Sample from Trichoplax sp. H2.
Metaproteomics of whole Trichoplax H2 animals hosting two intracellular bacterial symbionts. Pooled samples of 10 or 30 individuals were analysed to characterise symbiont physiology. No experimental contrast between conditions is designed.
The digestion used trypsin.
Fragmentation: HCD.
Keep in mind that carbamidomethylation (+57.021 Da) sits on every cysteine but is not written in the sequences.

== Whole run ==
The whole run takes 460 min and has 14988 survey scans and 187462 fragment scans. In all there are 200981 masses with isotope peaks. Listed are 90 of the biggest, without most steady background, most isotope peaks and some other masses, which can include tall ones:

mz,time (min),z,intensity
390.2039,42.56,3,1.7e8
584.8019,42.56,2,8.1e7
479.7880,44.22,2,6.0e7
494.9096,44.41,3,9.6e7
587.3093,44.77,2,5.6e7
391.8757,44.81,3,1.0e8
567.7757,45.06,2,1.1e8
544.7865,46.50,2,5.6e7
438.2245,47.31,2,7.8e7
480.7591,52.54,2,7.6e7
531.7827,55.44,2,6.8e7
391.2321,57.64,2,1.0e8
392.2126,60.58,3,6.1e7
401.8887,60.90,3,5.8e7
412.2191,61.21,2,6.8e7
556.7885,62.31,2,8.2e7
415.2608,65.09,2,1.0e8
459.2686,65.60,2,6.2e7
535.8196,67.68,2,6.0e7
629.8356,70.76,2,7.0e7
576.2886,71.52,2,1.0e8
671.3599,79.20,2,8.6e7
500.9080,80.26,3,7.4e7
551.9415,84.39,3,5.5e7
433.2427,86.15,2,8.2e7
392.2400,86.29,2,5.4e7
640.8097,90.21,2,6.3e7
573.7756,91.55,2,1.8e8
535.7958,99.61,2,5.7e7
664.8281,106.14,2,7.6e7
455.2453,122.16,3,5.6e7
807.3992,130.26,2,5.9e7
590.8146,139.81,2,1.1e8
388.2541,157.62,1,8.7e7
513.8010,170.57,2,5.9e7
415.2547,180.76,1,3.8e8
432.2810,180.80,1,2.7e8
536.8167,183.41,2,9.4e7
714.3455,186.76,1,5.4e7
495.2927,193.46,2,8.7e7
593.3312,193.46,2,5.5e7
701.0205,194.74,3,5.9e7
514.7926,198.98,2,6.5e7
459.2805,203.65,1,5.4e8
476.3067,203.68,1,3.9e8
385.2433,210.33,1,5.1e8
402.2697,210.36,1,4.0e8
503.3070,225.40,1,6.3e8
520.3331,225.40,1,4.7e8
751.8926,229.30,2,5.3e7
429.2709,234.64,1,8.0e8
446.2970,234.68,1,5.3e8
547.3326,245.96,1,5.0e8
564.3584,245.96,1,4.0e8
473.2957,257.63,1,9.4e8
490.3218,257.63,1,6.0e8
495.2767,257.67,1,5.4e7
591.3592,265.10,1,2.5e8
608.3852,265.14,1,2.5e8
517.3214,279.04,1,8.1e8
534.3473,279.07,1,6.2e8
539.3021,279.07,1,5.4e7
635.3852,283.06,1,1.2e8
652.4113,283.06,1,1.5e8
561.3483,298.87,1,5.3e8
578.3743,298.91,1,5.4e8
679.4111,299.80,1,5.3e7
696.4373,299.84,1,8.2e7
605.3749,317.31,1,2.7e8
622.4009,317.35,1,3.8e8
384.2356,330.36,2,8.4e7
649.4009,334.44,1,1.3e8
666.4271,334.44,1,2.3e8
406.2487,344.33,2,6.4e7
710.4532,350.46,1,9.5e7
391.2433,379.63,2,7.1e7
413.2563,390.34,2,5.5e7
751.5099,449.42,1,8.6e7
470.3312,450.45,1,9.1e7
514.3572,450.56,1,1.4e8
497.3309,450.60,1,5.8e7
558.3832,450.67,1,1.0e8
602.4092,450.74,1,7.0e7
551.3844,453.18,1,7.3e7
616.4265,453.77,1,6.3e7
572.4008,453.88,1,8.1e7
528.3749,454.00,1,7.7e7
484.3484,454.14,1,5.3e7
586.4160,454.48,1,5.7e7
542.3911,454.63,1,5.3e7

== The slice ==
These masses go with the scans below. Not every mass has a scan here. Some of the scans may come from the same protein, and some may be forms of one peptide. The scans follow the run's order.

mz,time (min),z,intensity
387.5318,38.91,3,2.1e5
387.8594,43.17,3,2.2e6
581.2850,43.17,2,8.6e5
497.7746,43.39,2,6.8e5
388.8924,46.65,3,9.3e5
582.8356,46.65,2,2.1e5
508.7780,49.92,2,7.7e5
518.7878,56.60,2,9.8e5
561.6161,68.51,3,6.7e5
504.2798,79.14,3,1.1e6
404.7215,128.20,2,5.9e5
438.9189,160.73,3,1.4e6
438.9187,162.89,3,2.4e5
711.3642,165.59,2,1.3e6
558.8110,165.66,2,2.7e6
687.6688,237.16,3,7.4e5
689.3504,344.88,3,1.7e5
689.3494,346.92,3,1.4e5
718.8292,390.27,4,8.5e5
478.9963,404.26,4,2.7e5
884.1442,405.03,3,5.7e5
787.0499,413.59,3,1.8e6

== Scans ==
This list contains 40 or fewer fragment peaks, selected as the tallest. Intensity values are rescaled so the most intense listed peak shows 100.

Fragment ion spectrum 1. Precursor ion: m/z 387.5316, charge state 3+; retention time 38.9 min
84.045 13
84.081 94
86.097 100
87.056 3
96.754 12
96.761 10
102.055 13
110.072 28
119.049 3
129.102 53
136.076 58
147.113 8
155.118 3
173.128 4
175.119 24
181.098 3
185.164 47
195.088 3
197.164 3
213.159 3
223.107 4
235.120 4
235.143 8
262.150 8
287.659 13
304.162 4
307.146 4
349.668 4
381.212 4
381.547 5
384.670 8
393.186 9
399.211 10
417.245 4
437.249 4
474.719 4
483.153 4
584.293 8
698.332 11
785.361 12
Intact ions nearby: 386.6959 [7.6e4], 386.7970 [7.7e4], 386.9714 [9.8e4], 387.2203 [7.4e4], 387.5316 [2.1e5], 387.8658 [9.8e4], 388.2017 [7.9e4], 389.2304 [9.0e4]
What it could be:
#1 LVYSNGQHSR (0.99)
From: Cytosol aminopeptidase domain-containing protein (TRIADDRAFT_37059, B3RJ17, Trichoplax adhaerens)
Assignments:
175.119	y1
262.150	y2
399.211	y3
584.293	y5
698.332	y6
349.668	y6 2+
785.361	y7
393.186	y7 2+
474.719	y8 2+
213.159	b2
384.670	y7-NH3 2+
185.164	a2
84.045	immonium Q-NH3
86.097	immonium L/I
87.056	immonium N
110.072	immonium H
136.076	immonium Y

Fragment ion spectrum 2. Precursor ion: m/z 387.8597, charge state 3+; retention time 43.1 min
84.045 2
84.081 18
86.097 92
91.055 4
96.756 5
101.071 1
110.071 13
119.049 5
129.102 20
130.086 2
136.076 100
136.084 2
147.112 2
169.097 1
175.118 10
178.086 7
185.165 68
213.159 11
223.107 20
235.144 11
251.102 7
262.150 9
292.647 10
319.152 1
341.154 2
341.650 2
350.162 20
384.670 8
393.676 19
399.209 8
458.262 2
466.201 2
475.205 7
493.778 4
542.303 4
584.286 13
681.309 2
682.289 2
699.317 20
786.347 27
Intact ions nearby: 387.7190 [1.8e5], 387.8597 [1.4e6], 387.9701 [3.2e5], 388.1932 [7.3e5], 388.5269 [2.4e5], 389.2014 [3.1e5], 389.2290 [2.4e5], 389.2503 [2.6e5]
Against scan 1, the neutral mass is about 0.98 Da heavier. Shared peaks include that scan's b2, y1, y2, y3 and y5. Moved by the same mass, divided by the ion's charge: that scan's y6 to 699.317, y6 2+ to 350.162, y7 to 786.347, y7 2+ to 393.676, y8 2+ to 475.205.
What it could be:
#1 LVYSN(+0.98)GQHSR (0.99)
From: Cytosol aminopeptidase domain-containing protein (TRIADDRAFT_37059, B3RJ17, Trichoplax adhaerens)
Assignments:
175.118	y1
262.150	y2
399.209	y3
584.286	y5
292.647	y5 2+
699.317	y6
350.162	y6 2+
786.347	y7
393.676	y7 2+
475.205	y8 2+
213.159	b2
681.309	y6-H2O
682.289	y6-NH3
341.154	y6-H2O 2+
341.650	y6-NH3 2+
384.670	y7-H2O 2+
466.201	y8-H2O 2+
185.165	a2
223.107	int(YS-CO)
251.102	int(YS)
84.045	immonium Q-NH3
86.097	immonium L/I
101.071	immonium Q
110.071	immonium H
136.076	immonium Y

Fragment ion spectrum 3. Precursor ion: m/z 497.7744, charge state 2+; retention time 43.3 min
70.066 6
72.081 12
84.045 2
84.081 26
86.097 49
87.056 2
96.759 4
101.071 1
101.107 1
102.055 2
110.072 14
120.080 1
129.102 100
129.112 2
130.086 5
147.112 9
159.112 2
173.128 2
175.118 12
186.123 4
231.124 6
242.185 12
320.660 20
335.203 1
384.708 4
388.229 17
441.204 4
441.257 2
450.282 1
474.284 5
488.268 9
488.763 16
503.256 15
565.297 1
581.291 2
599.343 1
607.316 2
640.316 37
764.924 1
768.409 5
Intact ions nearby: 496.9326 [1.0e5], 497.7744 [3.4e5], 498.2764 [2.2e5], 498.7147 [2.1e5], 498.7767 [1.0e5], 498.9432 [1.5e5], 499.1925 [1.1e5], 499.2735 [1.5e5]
What it could be:
#1 (+42.01)-ALKHDGGVR (0.90)
From: Cytosol aminopeptidase domain-containing protein (TRIADDRAFT_37059, B3RJ17, Trichoplax adhaerens)
Assignments:
175.118	y1
388.229	y4
503.256	y5
640.316	y6
320.660	y6 2+
768.409	y7
384.708	y7 2+
607.316	b5
474.284	b4-H2O
488.763	precursor-H2O 2+
242.185	int(LK)
72.081	immonium V
84.081	immonium K-NH3
86.097	immonium L/I
101.107	immonium K
110.072	immonium H
129.112	immonium R

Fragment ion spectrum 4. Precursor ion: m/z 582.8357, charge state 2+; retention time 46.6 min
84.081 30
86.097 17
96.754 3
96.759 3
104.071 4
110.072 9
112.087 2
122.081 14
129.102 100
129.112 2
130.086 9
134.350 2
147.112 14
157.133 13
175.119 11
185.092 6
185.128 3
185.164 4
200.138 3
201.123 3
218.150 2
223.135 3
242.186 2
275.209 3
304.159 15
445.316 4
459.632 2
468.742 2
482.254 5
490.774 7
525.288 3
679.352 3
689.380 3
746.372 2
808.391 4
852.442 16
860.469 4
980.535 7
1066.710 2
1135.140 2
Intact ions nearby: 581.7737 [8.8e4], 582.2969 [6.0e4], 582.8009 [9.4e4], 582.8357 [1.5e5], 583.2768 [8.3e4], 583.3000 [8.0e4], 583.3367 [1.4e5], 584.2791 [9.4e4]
What it could be:
#1 ALKYEDVAKK (0.95)
From: Cytosol aminopeptidase domain-containing protein (TRIADDRAFT_37059, B3RJ17, Trichoplax adhaerens)
Assignments:
147.112	y1
275.209	y2
445.316	y4
689.380	y6
852.442	y7
980.535	y8
490.774	y8 2+
185.128	b2
129.102	y1-H2O
130.086	y1-NH3
482.254	y8-NH3 2+
157.133	a2
84.081	immonium K-NH3
86.097	immonium L/I

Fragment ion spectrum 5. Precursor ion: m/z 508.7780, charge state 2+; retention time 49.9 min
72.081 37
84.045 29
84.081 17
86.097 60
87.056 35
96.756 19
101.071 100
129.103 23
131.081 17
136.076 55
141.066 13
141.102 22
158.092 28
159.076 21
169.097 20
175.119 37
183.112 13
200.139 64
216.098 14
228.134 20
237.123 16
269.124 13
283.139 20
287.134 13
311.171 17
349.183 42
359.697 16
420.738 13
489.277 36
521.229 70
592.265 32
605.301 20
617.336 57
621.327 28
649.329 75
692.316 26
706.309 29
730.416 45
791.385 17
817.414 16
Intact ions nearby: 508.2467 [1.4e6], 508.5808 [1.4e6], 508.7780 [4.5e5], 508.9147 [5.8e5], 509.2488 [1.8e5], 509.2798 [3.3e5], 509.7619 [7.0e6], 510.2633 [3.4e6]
What it could be:
#1 ASQLQTNVR (0.99)
From: protein kinase C (TRIADDRAFT_20881, B3RNW1, Trichoplax adhaerens)
Assignments:
175.119	y1
489.277	y4
617.336	y5
730.416	y6
159.076	b2
287.134	b3
158.092	y1-NH3
420.738	y7-H2O 2+
141.066	b2-H2O
269.124	b3-H2O
131.081	a2
72.081	immonium V
84.045	immonium Q-NH3
86.097	immonium L/I
87.056	immonium N
101.071	immonium Q
Looks chimeric with: LRDTYPANAGDSSR, charge 3, m/z 508.25; its peaks: y3 349.183, y5 521.229, y6 592.265, b5 649.329, y7 706.309, b7 817.414

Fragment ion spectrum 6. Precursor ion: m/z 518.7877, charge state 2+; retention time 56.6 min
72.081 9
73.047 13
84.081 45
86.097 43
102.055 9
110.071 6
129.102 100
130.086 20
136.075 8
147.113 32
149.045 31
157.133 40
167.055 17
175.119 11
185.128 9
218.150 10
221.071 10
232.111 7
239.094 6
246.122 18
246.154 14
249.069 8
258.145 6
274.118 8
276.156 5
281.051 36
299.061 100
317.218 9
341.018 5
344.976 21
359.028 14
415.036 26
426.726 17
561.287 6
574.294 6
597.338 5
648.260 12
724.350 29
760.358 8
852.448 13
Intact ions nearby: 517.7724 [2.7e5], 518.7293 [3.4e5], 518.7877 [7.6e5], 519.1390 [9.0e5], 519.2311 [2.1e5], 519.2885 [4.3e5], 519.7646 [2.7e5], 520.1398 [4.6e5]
Compared with scan 4, this peptide measures about 128.10 Da lighter. The peaks in common include that scan's b2 and y1. Moved by the same mass, divided by the ion's charge: that scan's y4 to 317.218 (y3 here), y6 to 561.287 (y5 here), y7 to 724.350 (y6 here), y8 to 852.448 (y7 here), y8 2+ to 426.726 (y7 2+ here).
What it could be:
#1 ALKYEDVAK (0.99)
From: Cytosol aminopeptidase domain-containing protein (TRIADDRAFT_37059, B3RJ17, Trichoplax adhaerens)
Assignments:
147.113	y1
218.150	y2
317.218	y3
561.287	y5
724.350	y6
852.448	y7
426.726	y7 2+
185.128	b2
129.102	y1-H2O
130.086	y1-NH3
157.133	a2
72.081	immonium V
84.081	immonium K-NH3
86.097	immonium L/I
102.055	immonium E
136.075	immonium Y

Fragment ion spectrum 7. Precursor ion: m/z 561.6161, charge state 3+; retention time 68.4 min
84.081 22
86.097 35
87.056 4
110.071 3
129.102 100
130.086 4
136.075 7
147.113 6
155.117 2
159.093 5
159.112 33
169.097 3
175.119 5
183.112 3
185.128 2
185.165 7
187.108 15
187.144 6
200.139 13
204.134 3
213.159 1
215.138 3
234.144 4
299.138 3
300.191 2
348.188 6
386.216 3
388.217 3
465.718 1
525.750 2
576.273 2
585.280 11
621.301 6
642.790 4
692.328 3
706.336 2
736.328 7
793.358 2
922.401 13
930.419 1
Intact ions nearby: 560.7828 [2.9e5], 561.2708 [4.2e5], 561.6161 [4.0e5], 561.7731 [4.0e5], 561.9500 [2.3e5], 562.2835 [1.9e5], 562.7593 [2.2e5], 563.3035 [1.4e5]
What it could be:
#1 SVIVDPAAHSGSSSPSGK (0.99)
From: protein kinase C (TRIADDRAFT_20881, B3RNW1, Trichoplax adhaerens)
Assignments:
147.113	y1
204.134	y2
388.217	y4
706.336	y8
930.419	y10
465.718	y10 2+
585.280	y13 2+
642.790	y14 2+
692.328	y15 2+
187.108	b2
300.191	b3
129.102	y1-H2O
130.086	y1-NH3
576.273	y13-H2O 2+
169.097	b2-H2O
159.112	a2
84.081	immonium K-NH3
86.097	immonium L/I
110.071	immonium H
Looks chimeric with: AKWDSWNSK, charge 2, m/z 561.27; its peaks: b2 200.139, y2 234.144, y3 348.188, b3 386.216, y5 621.301, y6 736.328, y7 922.401

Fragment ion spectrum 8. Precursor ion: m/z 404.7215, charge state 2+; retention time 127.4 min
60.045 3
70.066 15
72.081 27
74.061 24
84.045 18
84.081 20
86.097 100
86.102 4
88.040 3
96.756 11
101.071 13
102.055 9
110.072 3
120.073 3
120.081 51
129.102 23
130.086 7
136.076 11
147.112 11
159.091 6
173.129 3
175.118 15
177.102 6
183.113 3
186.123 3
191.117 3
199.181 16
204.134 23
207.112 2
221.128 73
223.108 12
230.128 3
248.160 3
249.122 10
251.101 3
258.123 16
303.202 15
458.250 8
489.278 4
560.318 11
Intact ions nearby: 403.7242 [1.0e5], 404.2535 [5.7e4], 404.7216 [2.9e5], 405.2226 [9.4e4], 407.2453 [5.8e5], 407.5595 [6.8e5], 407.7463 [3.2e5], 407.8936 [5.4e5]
What it could be:
#1 TFAWVGK (0.99)
From: Cytosol aminopeptidase domain-containing protein (TRIADDRAFT_37059, B3RJ17, Trichoplax adhaerens)
Assignments:
147.112	y1
204.134	y2
303.202	y3
489.278	y4
560.318	y5
249.122	b2
129.102	y1-H2O
130.086	y1-NH3
186.123	y2-H2O
74.061	a1
221.128	a2
230.128	int(AW-CO)
258.123	int(AW)
72.081	immonium V
84.081	immonium K-NH3
120.081	immonium F
159.091	immonium W

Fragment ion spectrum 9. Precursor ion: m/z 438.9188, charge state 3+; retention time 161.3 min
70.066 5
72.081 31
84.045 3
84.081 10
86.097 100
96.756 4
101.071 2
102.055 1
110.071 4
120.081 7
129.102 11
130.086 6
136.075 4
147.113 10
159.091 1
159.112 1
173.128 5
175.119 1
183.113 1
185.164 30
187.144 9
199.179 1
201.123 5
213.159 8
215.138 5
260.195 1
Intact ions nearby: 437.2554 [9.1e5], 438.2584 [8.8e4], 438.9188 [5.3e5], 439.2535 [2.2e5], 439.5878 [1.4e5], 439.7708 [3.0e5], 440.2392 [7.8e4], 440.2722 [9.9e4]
What it could be:
#1 LVLSDGVHYALK (0.90)
From: Cytosol aminopeptidase domain-containing protein (TRIADDRAFT_37059, B3RJ17, Trichoplax adhaerens)
Assignments:
147.113	y1
260.195	y2
213.159	b2
129.102	y1-H2O
130.086	y1-NH3
185.164	a2
173.128	int(LS-CO)
183.113	int(LS-H2O)
201.123	int(LS)
72.081	immonium V
84.081	immonium K-NH3
86.097	immonium L/I
110.071	immonium H
136.075	immonium Y

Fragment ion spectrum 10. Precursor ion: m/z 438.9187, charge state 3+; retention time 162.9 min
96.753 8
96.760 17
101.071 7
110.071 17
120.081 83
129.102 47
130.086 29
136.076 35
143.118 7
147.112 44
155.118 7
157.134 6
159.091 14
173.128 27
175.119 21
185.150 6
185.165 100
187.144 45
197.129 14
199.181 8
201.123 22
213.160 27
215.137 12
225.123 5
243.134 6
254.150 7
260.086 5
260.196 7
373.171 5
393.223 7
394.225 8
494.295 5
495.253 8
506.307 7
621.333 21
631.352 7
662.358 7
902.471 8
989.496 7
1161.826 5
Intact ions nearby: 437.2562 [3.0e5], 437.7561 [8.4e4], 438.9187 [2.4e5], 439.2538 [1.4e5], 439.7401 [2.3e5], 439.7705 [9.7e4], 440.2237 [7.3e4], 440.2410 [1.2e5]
Same precursor as scan 9, but 2 min later. Recurring here: that scan's b2, y1 and y2.
What it could be:
#1 LVLSDGVHYALK (0.99)
From: Cytosol aminopeptidase domain-containing protein (TRIADDRAFT_37059, B3RJ17, Trichoplax adhaerens)
Assignments:
147.112	y1
260.196	y2
494.295	y4
631.352	y5
394.225	y7 2+
902.471	y8
989.496	y9
495.253	y9 2+
213.160	b2
129.102	y1-H2O
130.086	y1-NH3
185.165	a2
173.128	int(LS-CO)
201.123	int(LS)
260.086	int(SDG)
110.071	immonium H
136.076	immonium Y
Looks chimeric with: SGIDIAFR, charge 2, m/z 439.74; its peaks: y1 175.119, b4 373.171, y3 393.223, y4 506.307, y5 621.333

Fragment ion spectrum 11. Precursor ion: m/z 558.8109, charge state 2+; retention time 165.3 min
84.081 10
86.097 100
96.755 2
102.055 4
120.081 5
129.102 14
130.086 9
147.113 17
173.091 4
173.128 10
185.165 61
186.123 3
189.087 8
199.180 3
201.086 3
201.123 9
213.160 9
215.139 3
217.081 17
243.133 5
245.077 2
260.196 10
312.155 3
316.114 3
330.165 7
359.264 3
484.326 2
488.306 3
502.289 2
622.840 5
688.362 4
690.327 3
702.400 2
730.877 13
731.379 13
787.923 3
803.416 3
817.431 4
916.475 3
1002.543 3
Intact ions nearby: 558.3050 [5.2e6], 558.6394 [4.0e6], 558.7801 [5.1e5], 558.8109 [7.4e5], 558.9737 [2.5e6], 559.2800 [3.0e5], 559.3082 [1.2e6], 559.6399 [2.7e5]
What it could be:
#1 SLIIEGEDLK (0.99)
From: Cytosol aminopeptidase domain-containing protein (TRIADDRAFT_37059, B3RJ17, Trichoplax adhaerens)
Assignments:
147.113	y1
260.196	y2
690.327	y6
803.416	y7
201.123	b2
129.102	y1-H2O
130.086	y1-NH3
173.128	a2
215.139	int(IE-CO)
217.081	int(ED-CO)
243.133	int(IE)
245.077	int(ED)
316.114	int(EGE)
84.081	immonium K-NH3
86.097	immonium L/I
102.055	immonium E
Looks chimeric with: VISELEGKDVDEVIK, charge 3, m/z 558.30; its peaks: b2 213.160, y3 359.264, y4 488.306, y6 702.400, y7 817.431, y9 1002.543

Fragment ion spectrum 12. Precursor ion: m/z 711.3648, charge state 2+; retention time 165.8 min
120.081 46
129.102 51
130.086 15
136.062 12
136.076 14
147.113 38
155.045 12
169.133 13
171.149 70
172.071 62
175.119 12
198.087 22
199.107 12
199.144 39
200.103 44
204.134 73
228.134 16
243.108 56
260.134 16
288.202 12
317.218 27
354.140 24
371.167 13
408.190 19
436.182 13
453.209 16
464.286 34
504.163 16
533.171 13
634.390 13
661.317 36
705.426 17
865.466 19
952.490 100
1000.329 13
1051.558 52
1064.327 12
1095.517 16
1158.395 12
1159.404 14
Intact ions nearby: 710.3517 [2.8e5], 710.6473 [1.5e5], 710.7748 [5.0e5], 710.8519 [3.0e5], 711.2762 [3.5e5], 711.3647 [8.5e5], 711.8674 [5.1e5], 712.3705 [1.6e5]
What it could be:
#1 GNAQVSCAGLFIGK (0.99)
From: Cytosol aminopeptidase domain-containing protein (TRIADDRAFT_37059, B3RJ17, Trichoplax adhaerens)
Assignments:
147.113	y1
204.134	y2
317.218	y3
464.286	y4
634.390	y6
705.426	y7
865.466	y8
952.490	y9
1051.558	y10
172.071	b2
243.108	b3
371.167	b4
129.102	y1-H2O
130.086	y1-NH3
155.045	b2-NH3
354.140	b4-NH3
453.209	b5-NH3
200.103	int(AQ)
228.134	int(QV)
120.081	immonium F

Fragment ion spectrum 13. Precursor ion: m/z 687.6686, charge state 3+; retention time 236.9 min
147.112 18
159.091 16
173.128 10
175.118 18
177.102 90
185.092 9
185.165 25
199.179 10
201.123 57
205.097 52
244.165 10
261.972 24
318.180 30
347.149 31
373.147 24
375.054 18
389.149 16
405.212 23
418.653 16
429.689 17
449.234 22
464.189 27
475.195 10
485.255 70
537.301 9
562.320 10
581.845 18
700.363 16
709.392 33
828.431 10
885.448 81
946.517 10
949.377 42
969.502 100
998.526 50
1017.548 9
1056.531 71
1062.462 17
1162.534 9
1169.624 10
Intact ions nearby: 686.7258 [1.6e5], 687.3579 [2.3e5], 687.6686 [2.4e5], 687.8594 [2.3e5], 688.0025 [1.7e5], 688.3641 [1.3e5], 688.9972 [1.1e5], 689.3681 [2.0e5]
What it could be:
#1 DPHDNPCLIIGQYNYLK via the M+1 peak (0.99)
From: Cytosol aminopeptidase domain-containing protein (TRIADDRAFT_37059, B3RJ17, Trichoplax adhaerens)
Assignments:
147.112	y1
537.301	y4
700.363	y5
828.431	y6
885.448	y7
998.526	y8
418.653	b7 2+
949.377	b8
475.195	b8 2+
1062.462	b9
185.092	a2
464.189	int(PHDN)

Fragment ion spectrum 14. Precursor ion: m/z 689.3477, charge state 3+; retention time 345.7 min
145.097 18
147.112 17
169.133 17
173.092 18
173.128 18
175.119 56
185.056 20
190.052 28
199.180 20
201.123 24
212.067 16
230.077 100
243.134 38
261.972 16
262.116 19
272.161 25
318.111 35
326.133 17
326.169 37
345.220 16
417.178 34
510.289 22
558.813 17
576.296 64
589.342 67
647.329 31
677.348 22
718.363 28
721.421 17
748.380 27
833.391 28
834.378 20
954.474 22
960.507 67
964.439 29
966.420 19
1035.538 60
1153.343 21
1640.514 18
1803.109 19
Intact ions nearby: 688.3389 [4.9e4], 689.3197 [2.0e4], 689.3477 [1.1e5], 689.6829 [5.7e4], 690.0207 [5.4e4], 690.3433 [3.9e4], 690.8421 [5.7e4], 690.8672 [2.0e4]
What it could be:
#1 TAVLTSEDIAVMDAAACGIR via the M+2 peak (0.90)
From: Cytosol aminopeptidase domain-containing protein (TRIADDRAFT_37059, B3RJ17, Trichoplax adhaerens)
Assignments:
175.119	y1
345.220	y3
576.296	y5
647.329	y6
718.363	y7
833.391	y8
964.439	y9
173.092	b2
272.161	b3
145.097	a2
318.111	int(MDA)
417.178	int(AVMD)

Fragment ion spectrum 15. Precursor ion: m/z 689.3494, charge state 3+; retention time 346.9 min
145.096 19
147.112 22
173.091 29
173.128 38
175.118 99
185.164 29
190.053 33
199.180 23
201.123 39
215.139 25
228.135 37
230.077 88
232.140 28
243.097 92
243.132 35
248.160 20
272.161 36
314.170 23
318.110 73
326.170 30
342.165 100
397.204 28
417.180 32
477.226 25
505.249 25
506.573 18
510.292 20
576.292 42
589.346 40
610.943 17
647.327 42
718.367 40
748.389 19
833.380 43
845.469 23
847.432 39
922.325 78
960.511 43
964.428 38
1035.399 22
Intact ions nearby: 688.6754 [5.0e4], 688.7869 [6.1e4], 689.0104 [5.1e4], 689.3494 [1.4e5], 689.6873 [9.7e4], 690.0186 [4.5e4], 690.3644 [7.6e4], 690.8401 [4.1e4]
What it could be:
#1 TAVLTSEDIAVMDAAACGIR via the M+2 peak (0.90)
From: Cytosol aminopeptidase domain-containing protein (TRIADDRAFT_37059, B3RJ17, Trichoplax adhaerens)
Assignments:
175.118	y1
505.249	y4
576.292	y5
647.327	y6
718.367	y7
833.380	y8
964.428	y9
173.091	b2
272.161	b3
145.096	a2
318.110	int(MDA)
417.180	int(AVMD)

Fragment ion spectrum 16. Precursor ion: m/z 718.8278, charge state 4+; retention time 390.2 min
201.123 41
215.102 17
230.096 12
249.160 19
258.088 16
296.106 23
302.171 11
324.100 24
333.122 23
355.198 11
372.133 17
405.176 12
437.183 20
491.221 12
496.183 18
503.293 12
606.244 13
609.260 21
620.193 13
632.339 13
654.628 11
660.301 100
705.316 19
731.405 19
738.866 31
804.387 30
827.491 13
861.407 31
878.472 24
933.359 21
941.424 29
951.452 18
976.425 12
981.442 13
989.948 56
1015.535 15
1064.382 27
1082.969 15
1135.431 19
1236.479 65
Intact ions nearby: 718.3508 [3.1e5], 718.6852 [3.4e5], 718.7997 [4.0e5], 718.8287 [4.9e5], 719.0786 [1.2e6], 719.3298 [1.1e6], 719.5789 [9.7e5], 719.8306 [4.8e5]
What it could be:
#1 TACYIVDAPCNMMQTTHFVEEAKR (0.99)
From: Cytosol aminopeptidase domain-containing protein (TRIADDRAFT_37059, B3RJ17, Trichoplax adhaerens)
Assignments:
503.293	y4
632.339	y5
731.405	y6
878.472	y7
1015.535	y8
738.866	y12 2+
804.387	y13 2+
861.407	y14 2+
941.424	y15 2+
989.948	y16 2+
660.301	y16 3+
333.122	b3
496.183	b4
981.442	y16-NH3 2+
215.102	int(VD)
230.096	int(PC-CO)
258.088	int(PC)
296.106	int(CY-CO)
324.100	int(CY)
372.133	int(PCN)
437.183	int(CYI)

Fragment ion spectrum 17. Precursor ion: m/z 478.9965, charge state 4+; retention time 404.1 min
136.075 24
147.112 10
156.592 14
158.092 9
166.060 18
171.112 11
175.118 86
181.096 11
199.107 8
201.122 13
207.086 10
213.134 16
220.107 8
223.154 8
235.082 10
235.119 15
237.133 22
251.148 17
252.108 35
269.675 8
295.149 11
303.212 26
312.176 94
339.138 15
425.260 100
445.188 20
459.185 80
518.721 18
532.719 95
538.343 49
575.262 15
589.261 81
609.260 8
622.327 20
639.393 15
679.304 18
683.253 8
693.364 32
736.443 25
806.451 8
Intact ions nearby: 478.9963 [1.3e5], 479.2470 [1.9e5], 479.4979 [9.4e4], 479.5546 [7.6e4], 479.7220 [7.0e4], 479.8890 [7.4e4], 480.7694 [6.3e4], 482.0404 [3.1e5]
What it could be:
#1 HNSPCSPHFLPTLIHR (0.99)
From: Cytosol aminopeptidase domain-containing protein (TRIADDRAFT_37059, B3RJ17, Trichoplax adhaerens)
Assignments:
175.118	y1
312.176	y2
156.592	y2 2+
425.260	y3
213.134	y3 2+
538.343	y4
269.675	y4 2+
639.393	y5
736.443	y6
252.108	b2
339.138	b3
683.253	b6
459.185	b8 2+
532.719	b9 2+
589.261	b10 2+
158.092	y1-NH3
295.149	y2-NH3
235.082	b2-NH3
679.304	b12-H2O 2+
171.112	int(PT-CO)
181.096	int(PT-H2O)
199.107	int(PT)
223.154	int(IH-CO)
235.119	int(PH)
251.148	int(IH)
693.364	int(PHFLPT)

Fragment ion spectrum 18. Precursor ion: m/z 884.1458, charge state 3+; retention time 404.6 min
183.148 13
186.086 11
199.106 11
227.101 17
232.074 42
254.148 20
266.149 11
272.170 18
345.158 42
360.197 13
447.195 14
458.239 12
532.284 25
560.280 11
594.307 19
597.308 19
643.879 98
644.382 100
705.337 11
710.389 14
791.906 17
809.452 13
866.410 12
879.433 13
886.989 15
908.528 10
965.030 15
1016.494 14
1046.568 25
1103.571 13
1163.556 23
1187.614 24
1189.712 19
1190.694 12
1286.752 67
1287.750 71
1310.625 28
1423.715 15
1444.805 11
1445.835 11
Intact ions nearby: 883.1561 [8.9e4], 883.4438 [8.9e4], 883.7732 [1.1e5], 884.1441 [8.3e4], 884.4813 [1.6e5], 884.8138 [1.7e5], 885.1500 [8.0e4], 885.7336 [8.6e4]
What it could be:
#1 AGGFGGIYGVGQAASAPPALVVLSHTPR (0.90)
From: Cytosol aminopeptidase domain-containing protein (TRIADDRAFT_37059, B3RJ17, Trichoplax adhaerens)
Assignments:
272.170	y2
597.308	y5
710.389	y6
809.452	y7
908.528	y8
1189.712	y11
1286.752	y12
643.879	y12 2+
1444.805	y14
186.086	b3
447.195	b6
560.280	b7
879.433	b10
705.337	b8-H2O
532.284	a7
266.149	int(APP)
644.382	y12 2+ M+1
1287.750	y12 M+1

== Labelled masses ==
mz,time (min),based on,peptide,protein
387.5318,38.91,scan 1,LVYSNGQHSR,Cytosol aminopeptidase domain-containing protein (B3RJ17)
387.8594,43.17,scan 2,LVYSN(+0.98)GQHSR,Cytosol aminopeptidase domain-containing protein (B3RJ17)
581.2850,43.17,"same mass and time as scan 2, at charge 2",LVYSN(+0.98)GQHSR,Cytosol aminopeptidase domain-containing protein (B3RJ17)
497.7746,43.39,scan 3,(+42.01)-ALKHDGGVR,Cytosol aminopeptidase domain-containing protein (B3RJ17)
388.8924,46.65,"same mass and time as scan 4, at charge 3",ALKYEDVAKK,Cytosol aminopeptidase domain-containing protein (B3RJ17)
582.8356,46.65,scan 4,ALKYEDVAKK,Cytosol aminopeptidase domain-containing protein (B3RJ17)
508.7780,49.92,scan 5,ASQLQTNVR,protein kinase C (B3RNW1)
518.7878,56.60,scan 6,ALKYEDVAK,Cytosol aminopeptidase domain-containing protein (B3RJ17)
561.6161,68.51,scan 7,SVIVDPAAHSGSSSPSGK,protein kinase C (B3RNW1)
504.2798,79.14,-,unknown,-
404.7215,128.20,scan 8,TFAWVGK,Cytosol aminopeptidase domain-containing protein (B3RJ17)
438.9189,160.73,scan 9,LVLSDGVHYALK,Cytosol aminopeptidase domain-containing protein (B3RJ17)
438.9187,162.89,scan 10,LVLSDGVHYALK,Cytosol aminopeptidase domain-containing protein (B3RJ17)
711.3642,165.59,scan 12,GNAQVSCAGLFIGK,Cytosol aminopeptidase domain-containing protein (B3RJ17)
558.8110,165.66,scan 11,SLIIEGEDLK,Cytosol aminopeptidase domain-containing protein (B3RJ17)
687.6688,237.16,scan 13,DPHDNPCLIIGQYNYLK via the M+1 peak,Cytosol aminopeptidase domain-containing protein (B3RJ17)
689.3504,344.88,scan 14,TAVLTSEDIAVMDAAACGIR via the M+2 peak,Cytosol aminopeptidase domain-containing protein (B3RJ17)
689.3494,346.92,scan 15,TAVLTSEDIAVMDAAACGIR via the M+2 peak,Cytosol aminopeptidase domain-containing protein (B3RJ17)
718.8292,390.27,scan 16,TACYIVDAPCNMMQTTHFVEEAKR,Cytosol aminopeptidase domain-containing protein (B3RJ17)
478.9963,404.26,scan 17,HNSPCSPHFLPTLIHR,Cytosol aminopeptidase domain-containing protein (B3RJ17)
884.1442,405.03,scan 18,AGGFGGIYGVGQAASAPPALVVLSHTPR,Cytosol aminopeptidase domain-containing protein (B3RJ17)
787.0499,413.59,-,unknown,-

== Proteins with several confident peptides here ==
- Scans 1, 2, 3, 4, 6, 8, 9, 10, 11, 12, 13, 14, 15, 16, 17 and 18: 13 peptides of Cytosol aminopeptidase domain-containing protein (TRIADDRAFT_37059, B3RJ17, Trichoplax adhaerens). These scans cover residues 2-47, 89-104, 161-204, 213-250, 255-261, 348-359 and 438-451 of its 505 residues.
- Scans 5 and 7: 2 peptides of protein kinase C (TRIADDRAFT_20881, B3RNW1, Trichoplax adhaerens). These scans cover residues 438-446 and 472-489 of its 881 residues.